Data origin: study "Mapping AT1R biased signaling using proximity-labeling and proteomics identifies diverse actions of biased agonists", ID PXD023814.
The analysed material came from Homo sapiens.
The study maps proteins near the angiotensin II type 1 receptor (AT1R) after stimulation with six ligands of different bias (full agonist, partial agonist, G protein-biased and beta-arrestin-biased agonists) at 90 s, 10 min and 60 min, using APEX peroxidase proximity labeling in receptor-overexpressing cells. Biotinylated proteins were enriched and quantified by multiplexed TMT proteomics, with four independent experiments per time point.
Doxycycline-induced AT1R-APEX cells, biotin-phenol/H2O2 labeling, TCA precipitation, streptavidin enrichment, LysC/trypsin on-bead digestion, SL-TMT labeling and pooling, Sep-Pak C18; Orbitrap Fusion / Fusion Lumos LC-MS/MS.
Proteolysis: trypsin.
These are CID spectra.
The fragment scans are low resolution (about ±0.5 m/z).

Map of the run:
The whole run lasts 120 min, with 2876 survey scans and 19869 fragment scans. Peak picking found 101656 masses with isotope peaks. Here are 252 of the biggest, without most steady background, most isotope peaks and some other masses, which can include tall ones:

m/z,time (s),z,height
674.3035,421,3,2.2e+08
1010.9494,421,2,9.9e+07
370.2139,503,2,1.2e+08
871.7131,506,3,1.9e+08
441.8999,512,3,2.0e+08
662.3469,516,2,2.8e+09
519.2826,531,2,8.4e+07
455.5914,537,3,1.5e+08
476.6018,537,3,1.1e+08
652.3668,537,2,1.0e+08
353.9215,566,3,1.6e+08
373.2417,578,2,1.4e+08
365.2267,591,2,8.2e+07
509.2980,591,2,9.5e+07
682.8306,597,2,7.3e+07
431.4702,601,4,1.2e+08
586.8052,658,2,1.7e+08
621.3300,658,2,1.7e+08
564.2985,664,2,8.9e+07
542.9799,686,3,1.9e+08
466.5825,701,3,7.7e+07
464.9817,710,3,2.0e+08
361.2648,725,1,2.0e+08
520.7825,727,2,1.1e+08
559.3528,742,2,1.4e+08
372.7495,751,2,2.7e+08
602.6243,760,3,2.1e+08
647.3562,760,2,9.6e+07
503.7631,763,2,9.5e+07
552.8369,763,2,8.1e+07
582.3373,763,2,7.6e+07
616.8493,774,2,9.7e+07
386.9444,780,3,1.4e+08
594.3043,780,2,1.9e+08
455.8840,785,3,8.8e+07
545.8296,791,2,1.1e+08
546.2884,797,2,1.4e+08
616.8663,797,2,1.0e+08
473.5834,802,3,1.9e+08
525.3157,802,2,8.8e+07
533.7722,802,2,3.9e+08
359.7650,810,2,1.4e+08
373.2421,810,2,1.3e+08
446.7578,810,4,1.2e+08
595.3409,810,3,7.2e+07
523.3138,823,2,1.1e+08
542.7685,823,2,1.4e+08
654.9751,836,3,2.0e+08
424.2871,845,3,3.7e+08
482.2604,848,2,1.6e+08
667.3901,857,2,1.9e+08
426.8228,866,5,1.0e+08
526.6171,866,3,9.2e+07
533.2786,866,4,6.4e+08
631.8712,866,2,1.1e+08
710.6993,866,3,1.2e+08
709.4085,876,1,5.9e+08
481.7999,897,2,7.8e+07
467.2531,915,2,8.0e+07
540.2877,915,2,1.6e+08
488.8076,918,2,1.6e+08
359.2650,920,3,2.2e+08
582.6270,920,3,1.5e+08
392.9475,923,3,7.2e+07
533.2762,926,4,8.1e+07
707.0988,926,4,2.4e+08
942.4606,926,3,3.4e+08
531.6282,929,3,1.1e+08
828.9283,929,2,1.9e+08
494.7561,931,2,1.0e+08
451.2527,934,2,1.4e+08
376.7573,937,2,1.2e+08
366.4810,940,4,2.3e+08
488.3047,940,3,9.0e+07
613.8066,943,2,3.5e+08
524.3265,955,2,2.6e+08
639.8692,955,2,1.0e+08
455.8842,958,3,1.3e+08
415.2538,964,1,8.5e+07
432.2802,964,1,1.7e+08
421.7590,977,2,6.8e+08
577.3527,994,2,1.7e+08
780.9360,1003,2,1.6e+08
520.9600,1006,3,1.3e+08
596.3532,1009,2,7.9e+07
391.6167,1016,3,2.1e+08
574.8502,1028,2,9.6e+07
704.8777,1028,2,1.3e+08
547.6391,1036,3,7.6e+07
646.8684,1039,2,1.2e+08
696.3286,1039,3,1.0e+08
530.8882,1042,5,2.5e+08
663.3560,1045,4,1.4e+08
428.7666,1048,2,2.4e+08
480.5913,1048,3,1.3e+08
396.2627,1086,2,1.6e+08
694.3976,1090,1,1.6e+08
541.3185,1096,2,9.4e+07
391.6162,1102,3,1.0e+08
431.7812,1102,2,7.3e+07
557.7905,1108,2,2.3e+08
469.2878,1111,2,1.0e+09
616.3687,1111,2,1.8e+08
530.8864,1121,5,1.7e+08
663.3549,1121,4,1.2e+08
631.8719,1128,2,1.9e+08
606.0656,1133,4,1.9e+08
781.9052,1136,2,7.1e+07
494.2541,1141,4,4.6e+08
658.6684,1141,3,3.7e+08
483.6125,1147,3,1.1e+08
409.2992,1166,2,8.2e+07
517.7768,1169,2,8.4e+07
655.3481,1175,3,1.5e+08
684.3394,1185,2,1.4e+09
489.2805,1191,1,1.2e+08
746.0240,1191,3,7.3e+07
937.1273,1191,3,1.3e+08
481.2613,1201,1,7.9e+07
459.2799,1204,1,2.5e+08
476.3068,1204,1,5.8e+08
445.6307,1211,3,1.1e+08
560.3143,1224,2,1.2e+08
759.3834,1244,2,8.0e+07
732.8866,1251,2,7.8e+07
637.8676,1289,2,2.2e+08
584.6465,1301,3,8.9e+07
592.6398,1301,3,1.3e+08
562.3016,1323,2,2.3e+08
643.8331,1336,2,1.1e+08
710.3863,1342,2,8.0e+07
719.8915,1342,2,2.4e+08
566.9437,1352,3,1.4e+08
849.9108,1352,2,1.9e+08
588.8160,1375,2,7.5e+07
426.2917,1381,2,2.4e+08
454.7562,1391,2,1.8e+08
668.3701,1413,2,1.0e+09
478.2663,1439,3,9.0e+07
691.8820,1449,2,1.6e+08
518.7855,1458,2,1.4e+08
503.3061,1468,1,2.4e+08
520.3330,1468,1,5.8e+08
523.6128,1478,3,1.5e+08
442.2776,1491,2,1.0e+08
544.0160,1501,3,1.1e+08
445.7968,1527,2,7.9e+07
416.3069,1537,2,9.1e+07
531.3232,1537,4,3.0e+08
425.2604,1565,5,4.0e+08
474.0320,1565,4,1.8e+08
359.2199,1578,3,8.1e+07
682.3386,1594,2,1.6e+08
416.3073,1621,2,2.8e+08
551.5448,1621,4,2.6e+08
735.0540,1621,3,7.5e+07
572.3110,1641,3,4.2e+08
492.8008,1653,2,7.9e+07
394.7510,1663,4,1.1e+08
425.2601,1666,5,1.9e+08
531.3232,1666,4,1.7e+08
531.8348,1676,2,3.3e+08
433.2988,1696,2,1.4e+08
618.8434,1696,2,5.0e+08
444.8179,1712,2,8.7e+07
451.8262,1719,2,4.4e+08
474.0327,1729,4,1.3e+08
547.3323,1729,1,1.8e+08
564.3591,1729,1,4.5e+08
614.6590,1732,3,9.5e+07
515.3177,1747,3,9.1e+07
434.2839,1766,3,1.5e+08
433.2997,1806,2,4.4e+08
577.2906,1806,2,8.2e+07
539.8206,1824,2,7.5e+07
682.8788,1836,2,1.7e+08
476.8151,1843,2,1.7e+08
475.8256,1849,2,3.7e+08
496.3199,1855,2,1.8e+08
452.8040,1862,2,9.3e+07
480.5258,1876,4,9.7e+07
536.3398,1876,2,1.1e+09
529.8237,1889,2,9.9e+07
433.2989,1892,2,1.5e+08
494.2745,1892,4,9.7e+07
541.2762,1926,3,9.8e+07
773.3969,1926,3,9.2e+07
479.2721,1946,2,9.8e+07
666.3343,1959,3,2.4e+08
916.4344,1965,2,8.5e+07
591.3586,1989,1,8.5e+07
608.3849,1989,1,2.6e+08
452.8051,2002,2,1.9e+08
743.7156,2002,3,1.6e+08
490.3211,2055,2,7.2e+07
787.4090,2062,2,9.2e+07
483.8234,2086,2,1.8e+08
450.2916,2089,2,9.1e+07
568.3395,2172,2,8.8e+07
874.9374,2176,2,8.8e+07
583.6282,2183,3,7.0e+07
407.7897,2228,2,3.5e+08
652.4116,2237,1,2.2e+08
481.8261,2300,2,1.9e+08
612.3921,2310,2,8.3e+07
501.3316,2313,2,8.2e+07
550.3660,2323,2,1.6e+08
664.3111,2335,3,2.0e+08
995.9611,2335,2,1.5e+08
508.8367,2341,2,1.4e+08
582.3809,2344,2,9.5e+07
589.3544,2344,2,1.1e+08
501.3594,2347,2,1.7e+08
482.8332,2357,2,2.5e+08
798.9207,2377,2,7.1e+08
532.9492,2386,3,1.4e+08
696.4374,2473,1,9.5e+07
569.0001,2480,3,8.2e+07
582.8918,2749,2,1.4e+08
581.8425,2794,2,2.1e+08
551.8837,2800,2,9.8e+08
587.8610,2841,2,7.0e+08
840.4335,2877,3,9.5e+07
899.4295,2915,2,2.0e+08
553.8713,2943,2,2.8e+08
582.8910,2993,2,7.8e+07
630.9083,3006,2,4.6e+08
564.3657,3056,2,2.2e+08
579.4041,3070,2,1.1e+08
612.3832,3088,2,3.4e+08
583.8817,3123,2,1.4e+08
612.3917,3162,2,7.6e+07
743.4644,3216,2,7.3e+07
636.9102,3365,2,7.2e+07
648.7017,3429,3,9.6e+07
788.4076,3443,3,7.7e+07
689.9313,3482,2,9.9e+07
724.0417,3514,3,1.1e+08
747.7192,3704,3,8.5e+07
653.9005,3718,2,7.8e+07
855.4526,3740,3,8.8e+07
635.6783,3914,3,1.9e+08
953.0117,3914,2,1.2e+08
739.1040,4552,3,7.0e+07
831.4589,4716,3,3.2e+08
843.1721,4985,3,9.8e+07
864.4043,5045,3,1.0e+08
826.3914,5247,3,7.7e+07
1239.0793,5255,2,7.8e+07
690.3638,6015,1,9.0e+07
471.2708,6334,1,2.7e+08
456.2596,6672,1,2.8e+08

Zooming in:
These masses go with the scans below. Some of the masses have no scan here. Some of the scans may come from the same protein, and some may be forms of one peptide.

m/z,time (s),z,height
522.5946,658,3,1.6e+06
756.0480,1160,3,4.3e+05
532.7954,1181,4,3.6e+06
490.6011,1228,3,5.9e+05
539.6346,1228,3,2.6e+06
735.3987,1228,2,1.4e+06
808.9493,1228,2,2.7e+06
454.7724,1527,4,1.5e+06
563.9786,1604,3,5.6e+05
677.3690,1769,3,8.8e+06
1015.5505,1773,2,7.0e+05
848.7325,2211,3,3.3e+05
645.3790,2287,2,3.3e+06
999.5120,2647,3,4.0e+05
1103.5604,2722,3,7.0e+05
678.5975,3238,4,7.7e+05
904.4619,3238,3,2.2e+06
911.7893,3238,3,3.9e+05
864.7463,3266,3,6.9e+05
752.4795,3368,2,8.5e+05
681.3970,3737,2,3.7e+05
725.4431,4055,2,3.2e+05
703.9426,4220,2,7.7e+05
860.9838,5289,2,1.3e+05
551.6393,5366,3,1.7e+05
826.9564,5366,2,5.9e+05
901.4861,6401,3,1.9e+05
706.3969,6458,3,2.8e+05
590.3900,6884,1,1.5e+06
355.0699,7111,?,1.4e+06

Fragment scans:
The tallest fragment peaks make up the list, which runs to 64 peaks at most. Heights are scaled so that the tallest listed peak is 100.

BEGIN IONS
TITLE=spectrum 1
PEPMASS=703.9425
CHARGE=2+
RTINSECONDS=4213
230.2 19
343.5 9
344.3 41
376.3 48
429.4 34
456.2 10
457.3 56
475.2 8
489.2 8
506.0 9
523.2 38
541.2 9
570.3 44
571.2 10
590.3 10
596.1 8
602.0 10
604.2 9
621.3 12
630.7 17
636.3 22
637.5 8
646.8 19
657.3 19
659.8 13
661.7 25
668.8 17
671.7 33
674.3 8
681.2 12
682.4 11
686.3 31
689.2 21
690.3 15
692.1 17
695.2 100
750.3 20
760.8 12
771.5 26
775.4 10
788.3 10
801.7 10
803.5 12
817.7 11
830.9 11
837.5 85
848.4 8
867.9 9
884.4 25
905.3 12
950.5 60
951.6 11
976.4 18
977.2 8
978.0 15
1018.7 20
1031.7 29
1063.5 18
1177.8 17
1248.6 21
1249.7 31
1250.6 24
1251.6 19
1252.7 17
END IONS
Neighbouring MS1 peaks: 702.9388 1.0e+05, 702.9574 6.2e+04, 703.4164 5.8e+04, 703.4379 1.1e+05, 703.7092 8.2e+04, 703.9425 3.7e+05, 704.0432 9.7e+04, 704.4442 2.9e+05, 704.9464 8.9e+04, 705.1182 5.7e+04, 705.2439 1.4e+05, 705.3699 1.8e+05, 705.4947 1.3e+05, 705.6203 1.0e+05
Matched peaks:
* 344.3 = b1
* 376.3 = y1
* 429.4 = a2
* 457.3 = b2
* 523.2 = y2
* 570.3 = b3
* 571.2 = b3 13C
* 636.3 = y3
* 657.3 = b4
* 695.2 = prec-H2O 2+
* 750.3 = y4
* 771.5 = b5
* 837.5 = y5
* 884.4 = b6
* 950.5 = y6
* 951.6 = y6 13C
* 1063.5 = y7
Candidate: (+229.16)-NIISNLFK(+229.16)
Confidence: almost certain, 99%
Source protein: CD81 antigen (CD81, P60033)

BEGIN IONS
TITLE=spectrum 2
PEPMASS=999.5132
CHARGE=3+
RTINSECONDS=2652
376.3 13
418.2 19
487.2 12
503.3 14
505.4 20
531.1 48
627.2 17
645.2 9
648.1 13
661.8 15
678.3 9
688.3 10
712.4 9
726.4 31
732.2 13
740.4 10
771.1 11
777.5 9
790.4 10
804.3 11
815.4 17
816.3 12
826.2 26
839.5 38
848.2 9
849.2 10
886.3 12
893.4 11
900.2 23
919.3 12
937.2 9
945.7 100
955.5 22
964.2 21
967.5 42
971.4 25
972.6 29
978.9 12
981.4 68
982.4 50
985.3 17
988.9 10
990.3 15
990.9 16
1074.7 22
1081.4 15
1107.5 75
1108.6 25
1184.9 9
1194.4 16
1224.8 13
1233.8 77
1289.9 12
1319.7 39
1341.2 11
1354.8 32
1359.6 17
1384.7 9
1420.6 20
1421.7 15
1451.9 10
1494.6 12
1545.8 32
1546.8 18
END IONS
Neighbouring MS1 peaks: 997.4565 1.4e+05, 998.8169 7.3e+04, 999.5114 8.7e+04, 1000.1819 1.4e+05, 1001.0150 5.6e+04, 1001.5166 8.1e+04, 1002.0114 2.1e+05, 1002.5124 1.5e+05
Matched peaks:
* 418.2 = b2
* 503.3 = y4
* 505.4 = b8 2+
* 531.1 = b3
* 661.8 = b11 2+
* 726.4 = b12 2+
* 815.4 = y7
* 839.5 = b14 2+
* 945.7 = b16 2+ or y16 2+
* 1107.5 = y9
* 1108.6 = y9 13C
* 1184.9 = y21 2+
* 1233.8 = y22 2+
* 1319.7 = y11
* 1354.8 = b23 2+
* 1451.9 = b12
* 1545.8 = y13
* 1546.8 = y13 13C
Candidate: (+229.16)-STLPPAGRPSEEPEPDYEAIQTLNR
Confidence: highly likely, 90%
Source protein: Phosphoprotein associated with glycosphingolipid-enriched microdomains 1 (PAG1, Q9NWQ8)

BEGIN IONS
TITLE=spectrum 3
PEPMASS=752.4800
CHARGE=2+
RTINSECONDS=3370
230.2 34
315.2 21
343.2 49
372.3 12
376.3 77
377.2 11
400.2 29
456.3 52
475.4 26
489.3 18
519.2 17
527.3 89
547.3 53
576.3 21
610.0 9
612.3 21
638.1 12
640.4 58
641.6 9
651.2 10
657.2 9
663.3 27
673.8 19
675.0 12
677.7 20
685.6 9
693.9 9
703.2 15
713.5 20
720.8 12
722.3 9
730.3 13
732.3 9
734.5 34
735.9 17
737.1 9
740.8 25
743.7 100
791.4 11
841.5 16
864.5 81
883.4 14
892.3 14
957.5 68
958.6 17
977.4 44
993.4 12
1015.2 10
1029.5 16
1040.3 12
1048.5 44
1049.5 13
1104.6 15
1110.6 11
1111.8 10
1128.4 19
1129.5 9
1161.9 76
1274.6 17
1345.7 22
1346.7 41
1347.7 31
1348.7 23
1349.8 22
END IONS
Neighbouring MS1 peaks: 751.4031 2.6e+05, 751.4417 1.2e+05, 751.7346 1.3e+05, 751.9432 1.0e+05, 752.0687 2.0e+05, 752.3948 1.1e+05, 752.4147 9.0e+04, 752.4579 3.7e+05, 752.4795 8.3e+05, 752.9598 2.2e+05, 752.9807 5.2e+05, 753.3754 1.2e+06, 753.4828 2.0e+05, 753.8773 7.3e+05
Matched peaks:
* 315.2 = a1
* 343.2 = b1
* 376.3 = y1
* 377.2 = y1 13C
* 456.3 = b2
* 489.3 = y2
* 527.3 = b3
* 576.3 = y3
* 612.3 = a4
* 640.4 = b4
* 663.3 = y4
* 743.7 = prec-H2O 2+
* 841.5 = b6
* 864.5 = y6
* 977.4 = y7
* 1048.5 = y8
* 1049.5 = y8 13C
* 1110.6 = b9-H2O
* 1128.4 = b9
* 1129.5 = b9 13C
* 1161.9 = y9
Candidate: (+229.16)-ILAINSSSLK(+229.16)
Confidence: almost certain, 99%
Source protein: Glutamate receptor-interacting protein 1 (GRIP1, Q9Y3R0)

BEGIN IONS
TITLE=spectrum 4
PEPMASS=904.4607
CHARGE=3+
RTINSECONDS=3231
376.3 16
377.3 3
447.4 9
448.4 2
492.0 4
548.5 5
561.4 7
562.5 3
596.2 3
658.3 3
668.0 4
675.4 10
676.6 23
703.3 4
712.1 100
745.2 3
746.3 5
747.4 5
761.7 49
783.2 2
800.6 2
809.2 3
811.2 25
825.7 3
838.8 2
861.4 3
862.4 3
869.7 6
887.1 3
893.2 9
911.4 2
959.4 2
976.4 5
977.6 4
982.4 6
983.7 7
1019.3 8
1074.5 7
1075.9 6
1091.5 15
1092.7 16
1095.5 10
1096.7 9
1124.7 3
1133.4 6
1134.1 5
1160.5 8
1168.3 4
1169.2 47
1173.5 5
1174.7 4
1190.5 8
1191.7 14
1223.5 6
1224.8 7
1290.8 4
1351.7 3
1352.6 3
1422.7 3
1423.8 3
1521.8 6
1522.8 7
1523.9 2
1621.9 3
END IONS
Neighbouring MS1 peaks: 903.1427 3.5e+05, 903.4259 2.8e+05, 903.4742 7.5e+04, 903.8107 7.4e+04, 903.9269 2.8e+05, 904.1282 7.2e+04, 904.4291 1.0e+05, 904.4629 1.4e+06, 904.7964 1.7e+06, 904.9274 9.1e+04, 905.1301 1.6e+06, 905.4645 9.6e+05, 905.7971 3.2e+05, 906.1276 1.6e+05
Matched peaks:
* 376.3 = y1
* 377.3 = y1 13C
* 447.4 = y2
* 448.4 = y2 13C
* 561.4 = y3
* 562.5 = y3 13C
* 658.3 = y4-NH3
* 675.4 = y4
* 676.6 = b9 2+
* 712.1 = b10 2+
* 746.3 = y5
* 761.7 = b11 2+
* 783.2 = b4
* 811.2 = b12 2+
* 861.4 = y6
* 911.4 = b5
* 976.4 = y7
* 982.4 = b6
* 983.7 = b15 2+
* 1074.5 = y8-NH3
* 1091.5 = y8
* 1095.5 = b7
* 1190.5 = y9
* 1223.5 = b8
* 1351.7 = b9
* 1352.6 = b9 13C
* 1422.7 = b10
* 1423.8 = b10 13C
* 1521.8 = b11
* 1522.8 = b11 13C
Candidate: (+229.16)-QFYDQALQQAVVDDDANNAK(+229.16)
Confidence: almost certain, 99%
Source protein: CD81 antigen (CD81, P60033)

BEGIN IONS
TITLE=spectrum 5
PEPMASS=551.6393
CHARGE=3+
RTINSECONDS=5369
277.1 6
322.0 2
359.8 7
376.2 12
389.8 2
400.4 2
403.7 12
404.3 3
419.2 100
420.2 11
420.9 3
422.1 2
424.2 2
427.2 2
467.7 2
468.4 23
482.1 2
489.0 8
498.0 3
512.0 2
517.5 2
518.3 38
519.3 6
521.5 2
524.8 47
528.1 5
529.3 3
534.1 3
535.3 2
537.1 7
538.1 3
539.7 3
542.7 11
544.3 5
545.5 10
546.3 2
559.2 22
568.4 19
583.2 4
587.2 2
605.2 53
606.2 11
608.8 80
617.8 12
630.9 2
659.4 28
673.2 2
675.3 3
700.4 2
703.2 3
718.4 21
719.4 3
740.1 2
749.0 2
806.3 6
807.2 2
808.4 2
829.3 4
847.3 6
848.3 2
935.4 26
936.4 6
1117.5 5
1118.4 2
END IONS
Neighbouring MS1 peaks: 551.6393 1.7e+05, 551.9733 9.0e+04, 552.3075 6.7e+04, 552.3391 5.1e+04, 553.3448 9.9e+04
Matched peaks:
* 322.0 = y2
* 359.8 = y6 2+
* 403.7 = b5 2+
* 419.2 = y3
* 420.2 = y3 13C
* 468.4 = b6 2+
* 518.3 = y4
* 519.3 = y4 13C
* 524.8 = b7 2+
* 528.1 = b3
* 529.3 = b3 13C
* 545.5 = prec-H2O 3+
* 559.2 = b8-H2O 2+
* 568.4 = b8 2+
* 587.2 = y5-H2O
* 605.2 = y5
* 606.2 = y5 13C
* 608.8 = b9-H2O 2+
* 617.8 = b9 2+
* 659.4 = b4
* 718.4 = y6
* 719.4 = y6 13C
* 740.1 = b11 2+
* 806.3 = b5
* 807.2 = b5 13C
* 847.3 = y7
* 848.3 = y7 13C
* 935.4 = b6
* 936.4 = b6 13C
* 1117.5 = b8-H2O
* 1118.4 = b8-H2O 13C
Candidate: (+229.16)-IANMFELSVPFR
Confidence: almost certain, 99%
Source protein: Dedicator of cytokinesis protein 7 (DOCK7, Q96N67)

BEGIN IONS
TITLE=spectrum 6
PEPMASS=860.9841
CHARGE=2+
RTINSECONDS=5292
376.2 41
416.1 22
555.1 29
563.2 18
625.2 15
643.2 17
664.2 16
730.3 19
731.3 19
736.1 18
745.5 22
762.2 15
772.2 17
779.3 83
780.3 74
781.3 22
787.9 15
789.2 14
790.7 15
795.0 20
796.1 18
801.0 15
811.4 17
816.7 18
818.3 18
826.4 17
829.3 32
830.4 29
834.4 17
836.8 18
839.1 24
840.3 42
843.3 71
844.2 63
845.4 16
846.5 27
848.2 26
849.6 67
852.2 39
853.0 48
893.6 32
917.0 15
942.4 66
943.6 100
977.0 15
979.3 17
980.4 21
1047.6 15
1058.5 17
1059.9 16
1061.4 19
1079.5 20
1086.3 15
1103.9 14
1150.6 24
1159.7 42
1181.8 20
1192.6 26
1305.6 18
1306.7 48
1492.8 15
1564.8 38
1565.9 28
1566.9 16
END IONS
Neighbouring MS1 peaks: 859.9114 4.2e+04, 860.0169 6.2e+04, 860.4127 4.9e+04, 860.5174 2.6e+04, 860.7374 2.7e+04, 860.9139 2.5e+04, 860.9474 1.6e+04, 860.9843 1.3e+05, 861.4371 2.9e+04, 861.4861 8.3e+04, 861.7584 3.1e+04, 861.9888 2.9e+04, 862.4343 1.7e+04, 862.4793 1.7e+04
Matched peaks:
* 416.1 = b1
* 563.2 = b2
* 625.2 = y5-H2O
* 643.2 = y5
* 664.2 = b3
* 779.3 = b4
* 811.4 = y7-H2O
* 829.3 = y7
* 852.2 = prec-H2O 2+
* 942.4 = y8
* 979.3 = b6
* 1305.6 = y11
Candidate: (+229.16)-WFTDLSVLQLNR
Confidence: highly likely, 90%
Source protein: Dedicator of cytokinesis protein 7 (DOCK7, Q96N67)

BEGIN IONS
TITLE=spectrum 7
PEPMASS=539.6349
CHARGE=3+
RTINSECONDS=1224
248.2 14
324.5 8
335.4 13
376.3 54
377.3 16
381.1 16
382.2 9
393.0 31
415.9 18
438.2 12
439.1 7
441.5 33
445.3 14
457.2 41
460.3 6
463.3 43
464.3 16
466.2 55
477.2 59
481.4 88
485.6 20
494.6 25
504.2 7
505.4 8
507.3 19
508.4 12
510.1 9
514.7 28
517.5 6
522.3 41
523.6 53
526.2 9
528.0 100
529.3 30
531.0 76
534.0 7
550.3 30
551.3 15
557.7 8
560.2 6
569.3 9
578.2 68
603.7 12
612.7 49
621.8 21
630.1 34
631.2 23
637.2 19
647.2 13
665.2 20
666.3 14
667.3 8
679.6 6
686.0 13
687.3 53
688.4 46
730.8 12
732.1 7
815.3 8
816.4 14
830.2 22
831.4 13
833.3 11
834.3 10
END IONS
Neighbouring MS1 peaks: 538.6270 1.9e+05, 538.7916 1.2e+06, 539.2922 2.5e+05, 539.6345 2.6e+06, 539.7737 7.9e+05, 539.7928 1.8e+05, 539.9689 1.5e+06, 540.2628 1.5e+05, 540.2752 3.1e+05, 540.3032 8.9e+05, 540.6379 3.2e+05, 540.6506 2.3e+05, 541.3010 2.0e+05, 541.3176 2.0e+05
Matched peaks:
* 376.3 = y1
* 377.3 = y1 13C
* 393.0 = b6 2+
* 441.5 = b7 2+
* 445.3 = y2-H2O
* 463.3 = y2
* 464.3 = y2 13C
* 466.2 = y7 2+
* 477.2 = b8 2+
* 494.6 = y8 2+
* 529.3 = b3
* 550.3 = y3
* 578.2 = b10 2+
* 630.1 = y11 2+
* 687.3 = b5
* 816.4 = y6-NH3
* 833.3 = y6
Candidate: (+229.16)-EGITGPPADSSK(+229.16)
Confidence: almost certain, 99%
Source protein: Calpastatin (CAST, P20810)

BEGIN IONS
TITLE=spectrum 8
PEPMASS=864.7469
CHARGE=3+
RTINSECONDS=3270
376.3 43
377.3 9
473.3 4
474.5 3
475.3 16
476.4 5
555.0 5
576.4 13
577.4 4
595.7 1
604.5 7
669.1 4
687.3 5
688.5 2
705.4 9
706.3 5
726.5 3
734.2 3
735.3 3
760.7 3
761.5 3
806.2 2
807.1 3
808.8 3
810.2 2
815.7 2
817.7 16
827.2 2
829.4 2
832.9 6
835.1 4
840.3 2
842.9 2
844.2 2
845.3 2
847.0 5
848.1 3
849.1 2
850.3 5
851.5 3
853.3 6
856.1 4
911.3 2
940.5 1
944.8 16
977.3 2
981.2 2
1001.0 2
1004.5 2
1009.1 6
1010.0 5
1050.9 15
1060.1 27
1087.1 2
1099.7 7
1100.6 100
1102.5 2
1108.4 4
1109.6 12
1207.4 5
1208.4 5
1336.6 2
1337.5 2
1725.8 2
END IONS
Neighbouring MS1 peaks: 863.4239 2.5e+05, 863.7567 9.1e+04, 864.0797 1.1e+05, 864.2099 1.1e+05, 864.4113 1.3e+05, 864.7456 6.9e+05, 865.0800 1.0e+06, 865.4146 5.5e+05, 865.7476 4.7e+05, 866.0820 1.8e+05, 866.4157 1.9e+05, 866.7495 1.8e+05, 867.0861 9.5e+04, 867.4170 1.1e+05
Matched peaks:
* 376.3 = y1
* 377.3 = y1 13C
* 475.3 = y2
* 476.4 = y2 13C
* 576.4 = y3
* 577.4 = y3 13C
* 705.4 = y4
* 726.5 = b11 2+
* 734.2 = b5
* 944.8 = b14 2+
* 1009.1 = b15 2+
* 1108.4 = b8
* 1207.4 = b9
* 1336.6 = b10
Candidate: (+229.16)-DSSSQENMVEDC(+57.02)LYETVK(+229.16)
Confidence: almost certain, 99%
Source protein: Phosphoprotein associated with glycosphingolipid-enriched microdomains 1 (PAG1, Q9NWQ8)

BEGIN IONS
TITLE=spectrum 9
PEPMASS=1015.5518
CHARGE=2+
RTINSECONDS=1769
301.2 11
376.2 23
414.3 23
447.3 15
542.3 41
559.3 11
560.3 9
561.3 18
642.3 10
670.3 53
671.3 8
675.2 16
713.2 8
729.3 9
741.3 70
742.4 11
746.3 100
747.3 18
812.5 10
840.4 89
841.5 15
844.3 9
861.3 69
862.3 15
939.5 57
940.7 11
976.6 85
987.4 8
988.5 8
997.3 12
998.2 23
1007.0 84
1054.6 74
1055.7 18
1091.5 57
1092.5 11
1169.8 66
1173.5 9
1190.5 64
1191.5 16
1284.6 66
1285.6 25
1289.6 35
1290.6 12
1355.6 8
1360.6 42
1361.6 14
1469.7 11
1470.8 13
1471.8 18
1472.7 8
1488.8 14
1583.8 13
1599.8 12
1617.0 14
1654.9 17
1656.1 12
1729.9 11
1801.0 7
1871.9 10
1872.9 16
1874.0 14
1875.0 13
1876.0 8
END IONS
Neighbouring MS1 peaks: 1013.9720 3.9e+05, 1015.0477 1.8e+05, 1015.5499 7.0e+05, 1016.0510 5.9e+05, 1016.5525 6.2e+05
Compared with scan 4, the neutral mass is about 681.27 Da lighter. The peaks in common include scan 4's y2, y3, y4, y5, y6, y7, y8 and y9. Moved by the same mass: scan 4's b6 to 301.2 (b1 here), b7 to 414.3 (b2 here), b8 to 542.3 (b3 here), b9 to 670.3 (b4 here), b10 to 741.3 (b5 here).
Matched peaks:
* 301.2 = b1
* 376.2 = y1
* 414.3 = b2
* 447.3 = y2
* 542.3 = b3
* 561.3 = y3
* 642.3 = a4
* 670.3 = b4
* 671.3 = b4 13C
* 675.2 = y4
* 729.3 = y5-NH3
* 741.3 = b5
* 742.4 = b5 13C
* 746.3 = y5
* 747.3 = y5 13C
* 812.5 = a6
* 840.4 = b6
* 841.5 = b6 13C
* 844.3 = y6-NH3
* 861.3 = y6
* 862.3 = y6 13C
* 939.5 = b7
* 976.6 = y7
* 1054.6 = b8
* 1055.7 = b8 13C
* 1091.5 = y8
* 1092.5 = y8 13C
* 1173.5 = y9-NH3
* 1190.5 = y9
* 1191.5 = y9 13C
* 1284.6 = b10
* 1285.6 = b10 13C
* 1289.6 = y10
* 1290.6 = y10 13C
* 1355.6 = b11
* 1360.6 = y11
* 1361.6 = y11 13C
* 1469.7 = b12
* 1470.8 = y12-H2O
* 1488.8 = y12
* 1583.8 = b13
* 1654.9 = b14
* 1656.1 = b14 13C
* 1729.9 = y14
Candidate: (+229.16)-ALQQAVVDDDANNAK(+229.16)
Confidence: almost certain, 99%
Source protein: CD81 antigen (CD81, P60033)

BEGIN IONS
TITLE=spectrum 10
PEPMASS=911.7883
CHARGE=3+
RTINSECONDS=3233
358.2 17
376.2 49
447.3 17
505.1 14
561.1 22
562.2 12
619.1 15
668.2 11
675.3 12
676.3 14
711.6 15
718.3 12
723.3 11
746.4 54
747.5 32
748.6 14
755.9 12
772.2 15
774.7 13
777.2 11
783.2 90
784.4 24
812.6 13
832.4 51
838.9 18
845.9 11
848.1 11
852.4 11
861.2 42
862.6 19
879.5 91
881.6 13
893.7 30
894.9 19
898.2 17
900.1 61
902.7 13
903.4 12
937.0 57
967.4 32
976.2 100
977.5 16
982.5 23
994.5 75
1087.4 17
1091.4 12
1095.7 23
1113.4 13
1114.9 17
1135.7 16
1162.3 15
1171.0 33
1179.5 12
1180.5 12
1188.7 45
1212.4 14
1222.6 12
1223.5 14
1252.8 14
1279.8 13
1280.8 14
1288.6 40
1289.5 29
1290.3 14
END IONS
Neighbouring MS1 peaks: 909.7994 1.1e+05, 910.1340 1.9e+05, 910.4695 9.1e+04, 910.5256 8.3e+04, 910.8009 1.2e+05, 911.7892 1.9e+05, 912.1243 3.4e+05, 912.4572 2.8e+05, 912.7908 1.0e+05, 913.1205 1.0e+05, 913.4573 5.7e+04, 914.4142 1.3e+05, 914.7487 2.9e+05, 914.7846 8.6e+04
Relative to scan 4, this peptide measures about 21.98 Da heavier. Recurring here: that scan's b8, b10 2+, y1, y2, y3, y4, y5 and y6. Moved by the same mass, divided by the ion's charge: scan 4's b15 2+ to 994.5, y8 to 1113.4, y9 to 1212.4.
Matched peaks:
* 358.2 = b1 or y1-H2O
* 376.2 = y1
* 447.3 = y2
* 505.1 = b2
* 561.1 = y3
* 668.2 = b3
* 675.3 = y4
* 711.6 = b10 2+
* 746.4 = y5
* 747.5 = y5 13C
* 755.9 = y12 2+
* 783.2 = b4
* 784.4 = b4 13C
* 861.2 = y6
* 879.5 = b13 2+
* 937.0 = b14 2+
* 976.2 = y7 or y16 2+
* 982.5 = b6
* 994.5 = b15 2+
* 1113.4 = y8
* 1114.9 = y18 2+
* 1179.5 = b19 2+ or y19-H2O 2+
* 1188.7 = y19 2+
* 1212.4 = y9
* 1223.5 = b8
Candidate: (+229.16)-QFYDQALQQAVVDDDANNAK(+229.16) with a sodium ion in place of a proton (+21.982 Da) (unlocalised)
Confidence: highly likely, 90%
Source protein: CD81 antigen (CD81, P60033)

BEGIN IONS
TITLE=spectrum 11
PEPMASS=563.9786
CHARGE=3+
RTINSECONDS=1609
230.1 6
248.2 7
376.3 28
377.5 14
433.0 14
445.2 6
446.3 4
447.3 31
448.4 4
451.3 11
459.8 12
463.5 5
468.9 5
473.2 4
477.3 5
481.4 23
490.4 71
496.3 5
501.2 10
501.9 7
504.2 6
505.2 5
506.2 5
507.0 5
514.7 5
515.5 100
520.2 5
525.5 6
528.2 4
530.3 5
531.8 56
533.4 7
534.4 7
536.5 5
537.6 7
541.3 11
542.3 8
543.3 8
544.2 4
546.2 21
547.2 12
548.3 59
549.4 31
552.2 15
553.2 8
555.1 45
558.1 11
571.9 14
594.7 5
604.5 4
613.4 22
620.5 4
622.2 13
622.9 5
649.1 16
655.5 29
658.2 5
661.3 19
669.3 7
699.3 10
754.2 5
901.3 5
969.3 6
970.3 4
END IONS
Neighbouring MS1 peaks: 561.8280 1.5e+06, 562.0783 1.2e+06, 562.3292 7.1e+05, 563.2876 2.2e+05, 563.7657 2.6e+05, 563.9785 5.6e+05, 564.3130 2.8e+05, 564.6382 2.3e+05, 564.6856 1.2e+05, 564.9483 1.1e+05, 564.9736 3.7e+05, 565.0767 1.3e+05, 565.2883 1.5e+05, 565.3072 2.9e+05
Matched peaks:
* 376.3 = y1
* 377.5 = b4 2+
* 447.3 = y2
* 448.4 = y2 13C
* 451.3 = b5 2+
* 459.8 = y6-H2O 2+
* 468.9 = y6 2+
* 496.3 = b2
* 515.5 = b6 2+
* 530.3 = y3-H2O
* 533.4 = y7 2+
* 548.3 = y3
* 558.1 = prec-H2O 3+
* 571.9 = b7 2+
* 613.4 = b8-H2O 2+
* 622.2 = b8 2+
* 649.1 = b9-H2O 2+
* 661.3 = y4
* 754.2 = b4
* 901.3 = b5
Candidate: (+229.16)-EHEEFQITAK(+229.16)
Confidence: almost certain, 99%
Source protein: Triple functional domain protein (TRIO, O75962)

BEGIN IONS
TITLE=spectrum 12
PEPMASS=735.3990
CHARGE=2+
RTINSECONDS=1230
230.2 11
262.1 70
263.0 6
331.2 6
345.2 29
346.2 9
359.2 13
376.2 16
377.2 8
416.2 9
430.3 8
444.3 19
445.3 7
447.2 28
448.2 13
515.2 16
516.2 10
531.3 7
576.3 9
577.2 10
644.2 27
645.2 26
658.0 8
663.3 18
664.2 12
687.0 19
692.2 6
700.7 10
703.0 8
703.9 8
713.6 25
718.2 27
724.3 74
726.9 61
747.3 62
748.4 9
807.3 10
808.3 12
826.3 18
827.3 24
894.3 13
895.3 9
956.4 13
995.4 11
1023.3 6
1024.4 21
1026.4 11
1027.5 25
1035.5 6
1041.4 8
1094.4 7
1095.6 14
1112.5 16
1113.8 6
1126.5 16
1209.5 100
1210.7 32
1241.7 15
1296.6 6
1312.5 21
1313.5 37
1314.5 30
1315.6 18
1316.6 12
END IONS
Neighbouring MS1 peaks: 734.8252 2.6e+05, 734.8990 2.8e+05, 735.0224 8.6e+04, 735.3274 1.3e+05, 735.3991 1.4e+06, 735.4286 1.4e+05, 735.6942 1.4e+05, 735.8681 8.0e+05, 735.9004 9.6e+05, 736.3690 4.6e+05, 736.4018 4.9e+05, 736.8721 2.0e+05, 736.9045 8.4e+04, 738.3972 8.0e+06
Matched peaks:
* 345.2 = b1
* 359.2 = y1-NH3
* 376.2 = y1
* 416.2 = a2
* 430.3 = y2-NH3
* 444.3 = b2
* 445.3 = b2 13C
* 447.2 = y2
* 515.2 = b3
* 576.3 = y3
* 644.2 = b4
* 663.3 = y4
* 807.3 = b5
* 808.3 = y5-H2O
* 826.3 = y5
* 894.3 = b6
* 895.3 = b6 13C
* 1023.3 = b7
* 1026.4 = y7
* 1094.4 = b8
Candidate: (+229.16)-DVAEYSEAK(+229.16)
Confidence: almost certain, 99%
Source protein: Solute carrier family 26 member 6 (SLC26A6, Q9BXS9)

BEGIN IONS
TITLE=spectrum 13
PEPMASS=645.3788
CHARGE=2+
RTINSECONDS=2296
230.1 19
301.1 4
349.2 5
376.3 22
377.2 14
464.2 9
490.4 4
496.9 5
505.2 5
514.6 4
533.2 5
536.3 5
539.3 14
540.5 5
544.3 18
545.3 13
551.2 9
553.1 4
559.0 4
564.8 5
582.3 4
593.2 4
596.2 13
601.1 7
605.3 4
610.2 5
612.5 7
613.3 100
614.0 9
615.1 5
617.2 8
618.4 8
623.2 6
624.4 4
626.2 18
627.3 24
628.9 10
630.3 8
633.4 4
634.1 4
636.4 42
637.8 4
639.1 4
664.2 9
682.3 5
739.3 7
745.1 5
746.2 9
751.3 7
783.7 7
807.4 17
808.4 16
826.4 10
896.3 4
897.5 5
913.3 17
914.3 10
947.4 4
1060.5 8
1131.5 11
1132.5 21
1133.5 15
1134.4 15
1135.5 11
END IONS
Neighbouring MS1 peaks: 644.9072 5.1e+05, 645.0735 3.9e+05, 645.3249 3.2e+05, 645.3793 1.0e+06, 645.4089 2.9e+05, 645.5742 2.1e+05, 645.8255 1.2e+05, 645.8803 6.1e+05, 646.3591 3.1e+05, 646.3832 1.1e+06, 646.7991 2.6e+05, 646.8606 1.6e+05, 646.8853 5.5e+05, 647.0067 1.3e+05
Matched peaks:
* 349.2 = a1
* 376.3 = y1
* 464.2 = b2
* 533.2 = b3-H2O
* 539.3 = y2
* 540.5 = y2 13C
* 551.2 = b3
* 626.2 = y3
* 636.4 = prec-H2O 2+
* 664.2 = b4
* 739.3 = y4
* 751.3 = b5
* 826.4 = y5
* 913.3 = y6
Candidate: (+229.16)-FSSLSYK(+229.16)
Confidence: almost certain, 99%
Source protein: Phosphoprotein associated with glycosphingolipid-enriched microdomains 1 (PAG1, Q9NWQ8)

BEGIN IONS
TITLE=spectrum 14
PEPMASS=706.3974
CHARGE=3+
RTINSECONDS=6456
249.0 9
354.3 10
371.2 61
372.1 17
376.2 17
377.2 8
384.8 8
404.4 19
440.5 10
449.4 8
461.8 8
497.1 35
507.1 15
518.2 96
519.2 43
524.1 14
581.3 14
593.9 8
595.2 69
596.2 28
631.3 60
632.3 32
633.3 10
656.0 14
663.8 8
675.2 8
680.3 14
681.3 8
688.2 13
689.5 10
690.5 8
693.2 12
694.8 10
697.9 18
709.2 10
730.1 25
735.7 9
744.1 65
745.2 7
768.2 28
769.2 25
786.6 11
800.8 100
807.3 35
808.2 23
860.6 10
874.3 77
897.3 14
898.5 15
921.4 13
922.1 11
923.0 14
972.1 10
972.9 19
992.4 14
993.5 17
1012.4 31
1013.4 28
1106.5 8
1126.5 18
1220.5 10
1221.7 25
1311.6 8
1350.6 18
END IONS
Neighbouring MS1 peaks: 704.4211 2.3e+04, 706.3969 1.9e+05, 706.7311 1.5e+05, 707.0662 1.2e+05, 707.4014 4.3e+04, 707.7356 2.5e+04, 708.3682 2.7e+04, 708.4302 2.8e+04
Matched peaks:
* 371.2 = y3
* 372.1 = y3 13C
* 384.8 = y6 2+
* 449.4 = y7 2+
* 507.1 = y8 2+ or b2-NH3
* 518.2 = y4
* 519.2 = y4 13C
* 524.1 = b2
* 595.2 = b3
* 596.2 = b3 13C
* 631.3 = y5
* 632.3 = y5 13C
* 656.0 = y11 2+
* 675.2 = b10 2+
* 680.3 = a4
* 744.1 = b11 2+
* 768.2 = y6
* 800.8 = b12 2+
* 807.3 = b5
* 874.3 = b13 2+
* 897.3 = y7
* 921.4 = b6
* 972.1 = b15 2+
* 992.4 = b7
* 1012.4 = y8
* 1220.5 = b9
Candidate: (+229.16)-FFALVNALDEHLFPVR
Confidence: almost certain, 99%
Source protein: Dedicator of cytokinesis protein 7 (DOCK7, Q96N67)

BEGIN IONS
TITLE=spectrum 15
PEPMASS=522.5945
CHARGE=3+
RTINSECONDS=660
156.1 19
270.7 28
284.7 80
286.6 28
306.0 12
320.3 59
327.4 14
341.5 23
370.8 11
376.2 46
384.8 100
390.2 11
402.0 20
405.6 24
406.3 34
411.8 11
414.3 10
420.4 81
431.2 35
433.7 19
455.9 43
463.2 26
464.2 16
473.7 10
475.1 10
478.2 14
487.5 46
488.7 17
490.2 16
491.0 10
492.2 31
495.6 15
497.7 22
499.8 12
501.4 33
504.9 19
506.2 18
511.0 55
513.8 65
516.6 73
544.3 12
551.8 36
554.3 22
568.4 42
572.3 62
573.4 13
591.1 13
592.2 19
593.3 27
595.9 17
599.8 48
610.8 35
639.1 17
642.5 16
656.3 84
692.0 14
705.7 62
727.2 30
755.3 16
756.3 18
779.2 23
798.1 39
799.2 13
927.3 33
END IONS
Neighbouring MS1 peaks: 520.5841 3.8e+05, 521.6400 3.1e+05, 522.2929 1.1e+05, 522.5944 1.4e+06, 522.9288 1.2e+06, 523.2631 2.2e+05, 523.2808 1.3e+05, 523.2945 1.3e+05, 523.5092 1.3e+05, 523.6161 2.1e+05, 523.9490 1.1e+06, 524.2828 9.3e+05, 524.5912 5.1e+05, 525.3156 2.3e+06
Matched peaks:
* 156.1 = y1
* 284.7 = b3 2+
* 320.3 = b4 2+
* 384.8 = b5 2+
* 420.4 = b6 2+
* 431.2 = b2
* 455.9 = b7 2+
* 499.8 = y9 2+
* 516.6 = prec-H2O 3+
* 568.4 = y10 2+ or b3
* 599.8 = b9 2+
* 639.1 = b4 or y5-NH3
* 656.3 = y5 or b10 2+
* 705.7 = b11 2+
* 727.2 = y6
* 798.1 = y7
* 799.2 = y7 13C
* 927.3 = y8
Candidate: (+229.16)-SNHAEAAQC(+57.02)LVH
Confidence: almost certain, 99%
Source protein: Dedicator of cytokinesis protein 7 (DOCK7, Q96N67)

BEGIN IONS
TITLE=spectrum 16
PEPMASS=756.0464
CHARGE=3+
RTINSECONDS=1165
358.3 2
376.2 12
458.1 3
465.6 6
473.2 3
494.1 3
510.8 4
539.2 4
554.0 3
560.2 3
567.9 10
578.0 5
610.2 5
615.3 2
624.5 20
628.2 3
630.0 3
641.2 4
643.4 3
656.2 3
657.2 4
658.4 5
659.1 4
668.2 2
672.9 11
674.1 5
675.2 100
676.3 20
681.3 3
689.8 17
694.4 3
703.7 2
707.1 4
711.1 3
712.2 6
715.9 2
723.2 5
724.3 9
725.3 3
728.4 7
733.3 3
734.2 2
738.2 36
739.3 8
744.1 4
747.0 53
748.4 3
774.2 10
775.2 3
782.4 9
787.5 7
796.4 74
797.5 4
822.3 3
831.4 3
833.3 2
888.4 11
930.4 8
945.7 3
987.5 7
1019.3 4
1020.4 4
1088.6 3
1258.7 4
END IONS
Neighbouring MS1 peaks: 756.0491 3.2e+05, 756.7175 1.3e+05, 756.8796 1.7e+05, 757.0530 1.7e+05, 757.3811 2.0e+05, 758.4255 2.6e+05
Matched peaks:
* 376.2 = y1
* 473.2 = y2-H2O
* 560.2 = y3-H2O
* 567.9 = b8 2+
* 624.5 = b9 2+
* 675.2 = y4
* 676.3 = y4 13C
* 689.8 = b10 2+
* 738.2 = b11-H2O 2+ or b11-NH3 2+
* 747.0 = b11 2+
* 774.2 = y5
* 775.2 = y5 13C
* 796.4 = b12 2+
* 888.4 = y6 or b14 2+
* 1019.3 = y7
* 1020.4 = b7
Candidate: (+229.16)-QHSGDHENLMNVPSDK(+229.16)
Confidence: almost certain, 99%
Source protein: Phosphoprotein associated with glycosphingolipid-enriched microdomains 1 (PAG1, Q9NWQ8)

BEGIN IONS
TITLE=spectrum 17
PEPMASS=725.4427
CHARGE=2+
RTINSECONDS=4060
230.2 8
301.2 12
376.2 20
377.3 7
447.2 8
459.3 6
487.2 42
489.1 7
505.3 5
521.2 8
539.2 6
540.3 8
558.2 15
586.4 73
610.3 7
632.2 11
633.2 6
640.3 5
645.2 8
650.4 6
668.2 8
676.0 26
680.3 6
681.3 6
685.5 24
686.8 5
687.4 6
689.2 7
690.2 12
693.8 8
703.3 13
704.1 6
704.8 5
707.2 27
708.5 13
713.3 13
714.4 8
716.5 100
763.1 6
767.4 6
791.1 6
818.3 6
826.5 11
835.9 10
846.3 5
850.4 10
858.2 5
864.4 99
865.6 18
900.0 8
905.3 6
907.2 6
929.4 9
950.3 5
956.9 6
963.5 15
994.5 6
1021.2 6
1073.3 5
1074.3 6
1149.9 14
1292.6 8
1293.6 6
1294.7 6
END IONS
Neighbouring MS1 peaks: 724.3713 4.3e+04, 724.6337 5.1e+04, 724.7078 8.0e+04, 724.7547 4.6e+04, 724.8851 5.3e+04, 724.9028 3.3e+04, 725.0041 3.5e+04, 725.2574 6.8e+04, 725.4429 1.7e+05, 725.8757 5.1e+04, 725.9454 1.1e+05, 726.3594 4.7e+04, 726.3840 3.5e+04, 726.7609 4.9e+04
Matched peaks:
* 301.2 = b1
* 459.3 = a2
* 487.2 = b2
* 539.2 = y5-H2O
* 540.3 = y5-NH3
* 558.2 = a3
* 586.4 = b3
* 716.5 = prec-H2O 2+
* 767.4 = y7
* 864.4 = y8
* 865.6 = y8 13C
* 963.5 = y9
* 994.5 = b7
* 1149.9 = y10
Candidate: (+229.16)-AWVPPLTPALR
Confidence: more likely than not, 75%
Could also be: something else [less likely, 25%]
Source protein: Proline and serine-rich protein 3 (PROSER3, Q2NL68), if the peptide is right

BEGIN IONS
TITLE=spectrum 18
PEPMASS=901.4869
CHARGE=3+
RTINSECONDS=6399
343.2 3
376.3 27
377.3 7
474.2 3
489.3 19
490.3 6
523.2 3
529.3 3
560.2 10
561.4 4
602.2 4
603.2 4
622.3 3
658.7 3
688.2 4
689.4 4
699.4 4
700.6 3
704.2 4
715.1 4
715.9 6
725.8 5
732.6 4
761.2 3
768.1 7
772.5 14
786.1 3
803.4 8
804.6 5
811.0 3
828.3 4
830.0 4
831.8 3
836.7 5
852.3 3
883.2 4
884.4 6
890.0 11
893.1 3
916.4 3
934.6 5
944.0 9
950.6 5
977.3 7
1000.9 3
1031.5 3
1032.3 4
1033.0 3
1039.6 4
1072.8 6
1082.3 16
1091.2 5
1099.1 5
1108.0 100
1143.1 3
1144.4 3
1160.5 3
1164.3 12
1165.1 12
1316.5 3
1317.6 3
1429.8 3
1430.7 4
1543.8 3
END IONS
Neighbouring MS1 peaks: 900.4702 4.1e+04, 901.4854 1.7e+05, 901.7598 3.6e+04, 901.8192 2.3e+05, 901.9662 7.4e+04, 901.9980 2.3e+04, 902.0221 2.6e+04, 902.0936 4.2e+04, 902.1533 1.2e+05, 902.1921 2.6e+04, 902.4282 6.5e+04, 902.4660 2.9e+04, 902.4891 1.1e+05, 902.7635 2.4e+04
Matched peaks:
* 343.2 = b1
* 376.3 = y1
* 377.3 = y1 13C
* 489.3 = y2
* 490.3 = y2 13C
* 529.3 = b3
* 560.2 = y3
* 561.4 = y3 13C
* 699.4 = b5
* 803.4 = y5
* 836.7 = b13 2+
* 950.6 = b15 2+
* 1031.5 = y7
* 1108.0 = b18 2+
* 1160.5 = y8
* 1164.3 = b19 2+
* 1316.5 = b10
* 1317.6 = b10 13C
* 1429.8 = b11
Candidate: (+229.16)-LSVGLEDEEDLLEDLDQALK(+229.16)
Confidence: almost certain, 99%
Source protein: Cystathionine gamma-lyase (CTH, P32929)

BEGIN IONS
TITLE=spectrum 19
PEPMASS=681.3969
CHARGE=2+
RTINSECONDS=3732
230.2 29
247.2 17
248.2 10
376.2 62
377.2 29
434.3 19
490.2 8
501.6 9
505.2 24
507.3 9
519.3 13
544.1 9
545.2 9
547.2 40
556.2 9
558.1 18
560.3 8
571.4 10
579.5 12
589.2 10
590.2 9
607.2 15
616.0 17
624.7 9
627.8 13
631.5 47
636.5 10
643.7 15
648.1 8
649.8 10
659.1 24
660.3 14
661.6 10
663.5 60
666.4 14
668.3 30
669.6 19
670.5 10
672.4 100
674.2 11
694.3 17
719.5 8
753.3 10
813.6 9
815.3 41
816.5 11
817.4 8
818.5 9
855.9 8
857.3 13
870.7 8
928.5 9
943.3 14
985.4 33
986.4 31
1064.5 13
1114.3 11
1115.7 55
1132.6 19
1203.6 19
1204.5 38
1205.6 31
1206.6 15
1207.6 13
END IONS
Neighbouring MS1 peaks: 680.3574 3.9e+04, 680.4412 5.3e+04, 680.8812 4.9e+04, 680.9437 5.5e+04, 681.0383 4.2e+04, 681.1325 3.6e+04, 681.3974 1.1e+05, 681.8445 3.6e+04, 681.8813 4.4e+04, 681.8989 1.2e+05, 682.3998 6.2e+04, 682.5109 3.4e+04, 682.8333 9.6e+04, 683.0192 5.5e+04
Matched peaks:
* 376.2 = y1
* 434.3 = b2
* 505.2 = y2
* 519.3 = a3
* 547.2 = b3
* 668.3 = y3
* 672.4 = prec-H2O 2+
* 694.3 = b4
* 815.3 = y4
* 816.5 = y4 13C
* 857.3 = b5
* 928.5 = y5
* 985.4 = y6
Candidate: (+229.16)-FGLFYEK(+229.16)
Confidence: almost certain, 99%
Source protein: Lysosome membrane protein 2 (SCARB2, Q14108)

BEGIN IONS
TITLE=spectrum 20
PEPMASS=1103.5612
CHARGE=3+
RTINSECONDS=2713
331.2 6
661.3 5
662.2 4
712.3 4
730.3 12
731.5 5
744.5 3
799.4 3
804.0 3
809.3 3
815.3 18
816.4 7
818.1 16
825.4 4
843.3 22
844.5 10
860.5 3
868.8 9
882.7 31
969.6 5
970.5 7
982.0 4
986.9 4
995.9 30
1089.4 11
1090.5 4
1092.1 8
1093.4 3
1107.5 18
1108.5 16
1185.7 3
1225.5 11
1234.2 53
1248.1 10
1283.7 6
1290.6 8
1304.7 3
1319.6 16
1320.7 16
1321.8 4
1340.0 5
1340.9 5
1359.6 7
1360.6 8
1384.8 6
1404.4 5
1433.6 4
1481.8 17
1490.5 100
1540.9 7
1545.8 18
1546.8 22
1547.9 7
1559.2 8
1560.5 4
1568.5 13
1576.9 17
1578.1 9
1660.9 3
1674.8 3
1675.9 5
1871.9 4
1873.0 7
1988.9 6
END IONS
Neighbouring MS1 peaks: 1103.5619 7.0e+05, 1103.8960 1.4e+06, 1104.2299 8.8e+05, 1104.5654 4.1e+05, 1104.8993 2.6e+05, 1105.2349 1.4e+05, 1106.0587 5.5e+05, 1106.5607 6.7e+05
Compared with scan 2, this peptide measures about 312.14 Da heavier. The peaks in common include that scan's y7, y9, y11 and y13. Shifted by that mass, divided by the ion's charge: scan 2's b2 to 730.3 (b5 here), b3 to 843.3 (b6 here), b8 2+ to 661.3 (b11 2+ here), b11 2+ to 818.1 (b14 2+ here), b12 2+ to 882.7 (b15 2+ here).
Matched peaks:
* 331.2 = b1
* 661.3 = b11 2+
* 712.3 = b5-H2O
* 730.3 = b5
* 731.5 = b5 13C
* 815.3 = y7
* 816.4 = y7 13C
* 818.1 = b14 2+
* 825.4 = b6-H2O
* 843.3 = b6
* 844.5 = b6 13C
* 860.5 = y23 3+
* 882.7 = b15 2+
* 995.9 = b17 2+
* 1092.1 = y19-H2O 2+
* 1107.5 = y9
* 1248.1 = b21 2+
* 1290.6 = y23 2+
* 1304.7 = b11-NH3
* 1319.6 = y11
* 1320.7 = y11 13C
* 1340.9 = y24 2+
* 1545.8 = y13
* 1559.2 = b27-NH3 2+ or b27-H2O 2+
* 1674.8 = y14
Candidate: (+229.16)-TPNSTLPPAGRPSEEPEPDYEAIQTLNR
Confidence: highly likely, 90%
Source protein: Phosphoprotein associated with glycosphingolipid-enriched microdomains 1 (PAG1, Q9NWQ8)

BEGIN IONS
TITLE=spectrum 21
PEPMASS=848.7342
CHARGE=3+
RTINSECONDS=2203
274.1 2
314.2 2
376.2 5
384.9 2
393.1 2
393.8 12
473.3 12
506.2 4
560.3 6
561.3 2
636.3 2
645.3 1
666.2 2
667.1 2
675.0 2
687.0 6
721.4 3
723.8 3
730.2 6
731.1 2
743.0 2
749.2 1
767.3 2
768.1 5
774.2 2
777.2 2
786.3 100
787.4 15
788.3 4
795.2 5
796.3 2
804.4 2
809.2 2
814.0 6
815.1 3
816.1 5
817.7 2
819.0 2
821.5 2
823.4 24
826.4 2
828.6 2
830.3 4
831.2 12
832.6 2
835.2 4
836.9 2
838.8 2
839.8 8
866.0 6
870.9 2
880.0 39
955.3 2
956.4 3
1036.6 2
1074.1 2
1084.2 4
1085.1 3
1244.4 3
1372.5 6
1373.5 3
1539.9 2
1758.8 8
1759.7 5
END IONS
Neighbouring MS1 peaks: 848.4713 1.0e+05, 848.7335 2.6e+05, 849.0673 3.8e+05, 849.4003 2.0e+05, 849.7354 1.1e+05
Matched peaks:
* 376.2 = y1
* 393.8 = y5 2+
* 473.3 = y2
* 506.2 = b2
* 560.3 = y3
* 561.3 = y3 13C
* 687.0 = b8 2+
* 721.4 = b9-H2O 2+
* 730.2 = b9 2+
* 823.4 = b11 2+
* 880.0 = b12 2+
* 955.3 = b5
* 956.4 = y7
* 1244.4 = b7
* 1372.5 = b8
* 1373.5 = b8 13C
* 1758.8 = b12
* 1759.7 = b12 13C
Candidate: (+229.16)-YIC(+57.02)EC(+57.02)EC(+57.02)QSEGIPESPK(+229.16)
Confidence: almost certain, 99%
Source protein: Integrin beta-1 (ITGB1, P05556)

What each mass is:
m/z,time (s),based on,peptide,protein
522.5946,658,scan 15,(+229.16)-SNHAEAAQC(+57.02)LVH,DOCK7
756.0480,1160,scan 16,(+229.16)-QHSGDHENLMNVPSDK(+229.16),PAG1
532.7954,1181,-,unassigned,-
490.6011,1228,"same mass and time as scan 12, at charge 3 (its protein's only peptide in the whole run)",(+229.16)-DVAEYSEAK(+229.16),SLC26A6 (rests on one peptide)
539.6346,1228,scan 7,(+229.16)-EGITGPPADSSK(+229.16),CAST
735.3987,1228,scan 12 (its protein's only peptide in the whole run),(+229.16)-DVAEYSEAK(+229.16),SLC26A6 (rests on one peptide)
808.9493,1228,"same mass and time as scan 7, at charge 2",(+229.16)-EGITGPPADSSK(+229.16),CAST
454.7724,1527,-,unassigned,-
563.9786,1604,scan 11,(+229.16)-EHEEFQITAK(+229.16),TRIO
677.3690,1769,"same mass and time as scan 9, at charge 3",(+229.16)-ALQQAVVDDDANNAK(+229.16),CD81
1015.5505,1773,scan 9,(+229.16)-ALQQAVVDDDANNAK(+229.16),CD81
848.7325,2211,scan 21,(+229.16)-YIC(+57.02)EC(+57.02)EC(+57.02)QSEGIPESPK(+229.16),ITGB1
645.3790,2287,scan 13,(+229.16)-FSSLSYK(+229.16),PAG1
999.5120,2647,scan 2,(+229.16)-STLPPAGRPSEEPEPDYEAIQTLNR,PAG1
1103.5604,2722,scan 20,(+229.16)-TPNSTLPPAGRPSEEPEPDYEAIQTLNR,PAG1
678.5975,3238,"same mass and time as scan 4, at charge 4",(+229.16)-QFYDQALQQAVVDDDANNAK(+229.16),CD81
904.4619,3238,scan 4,(+229.16)-QFYDQALQQAVVDDDANNAK(+229.16),CD81
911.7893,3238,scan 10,"(+229.16)-QFYDQALQQAVVDDDANNAK(+229.16), carrying a sodium ion in place of a proton (+21.982 Da) at an undetermined site",CD81
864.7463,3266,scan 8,(+229.16)-DSSSQENMVEDC(+57.02)LYETVK(+229.16),PAG1
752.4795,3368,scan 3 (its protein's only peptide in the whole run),(+229.16)-ILAINSSSLK(+229.16),GRIP1 (rests on one peptide)
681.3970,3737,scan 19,(+229.16)-FGLFYEK(+229.16),SCARB2
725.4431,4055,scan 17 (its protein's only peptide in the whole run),(+229.16)-AWVPPLTPALR (uncertain),"PROSER3, if the peptide is right (rests on one peptide)"
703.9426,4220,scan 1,(+229.16)-NIISNLFK(+229.16),CD81
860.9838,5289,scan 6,(+229.16)-WFTDLSVLQLNR,DOCK7
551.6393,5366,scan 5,(+229.16)-IANMFELSVPFR,DOCK7
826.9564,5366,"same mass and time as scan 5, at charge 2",(+229.16)-IANMFELSVPFR,DOCK7
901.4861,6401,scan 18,(+229.16)-LSVGLEDEEDLLEDLDQALK(+229.16),CTH
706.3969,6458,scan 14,(+229.16)-FFALVNALDEHLFPVR,DOCK7
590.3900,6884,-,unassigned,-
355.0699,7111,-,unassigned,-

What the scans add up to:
- Scans 1, 4, 9 and 10: 3 peptides of CD81 antigen (CD81, P60033). These scans cover residues 125-144 and 180-187 of its 236 residues.
- Scans 2, 8, 13, 16 and 20: 5 peptides of Phosphoprotein associated with glycosphingolipid-enriched microdomains 1 (PAG1, Q9NWQ8). These scans cover residues 48-63, 168-185, 294-300 and 368-395 of its 432 residues.
- Scans 5, 6, 14 and 15: 4 peptides of Dedicator of cytokinesis protein 7 (DOCK7, Q96N67). These scans cover residues 740-755, 1170-1181, 1347-1358 and 1702-1713 of its 2140 residues.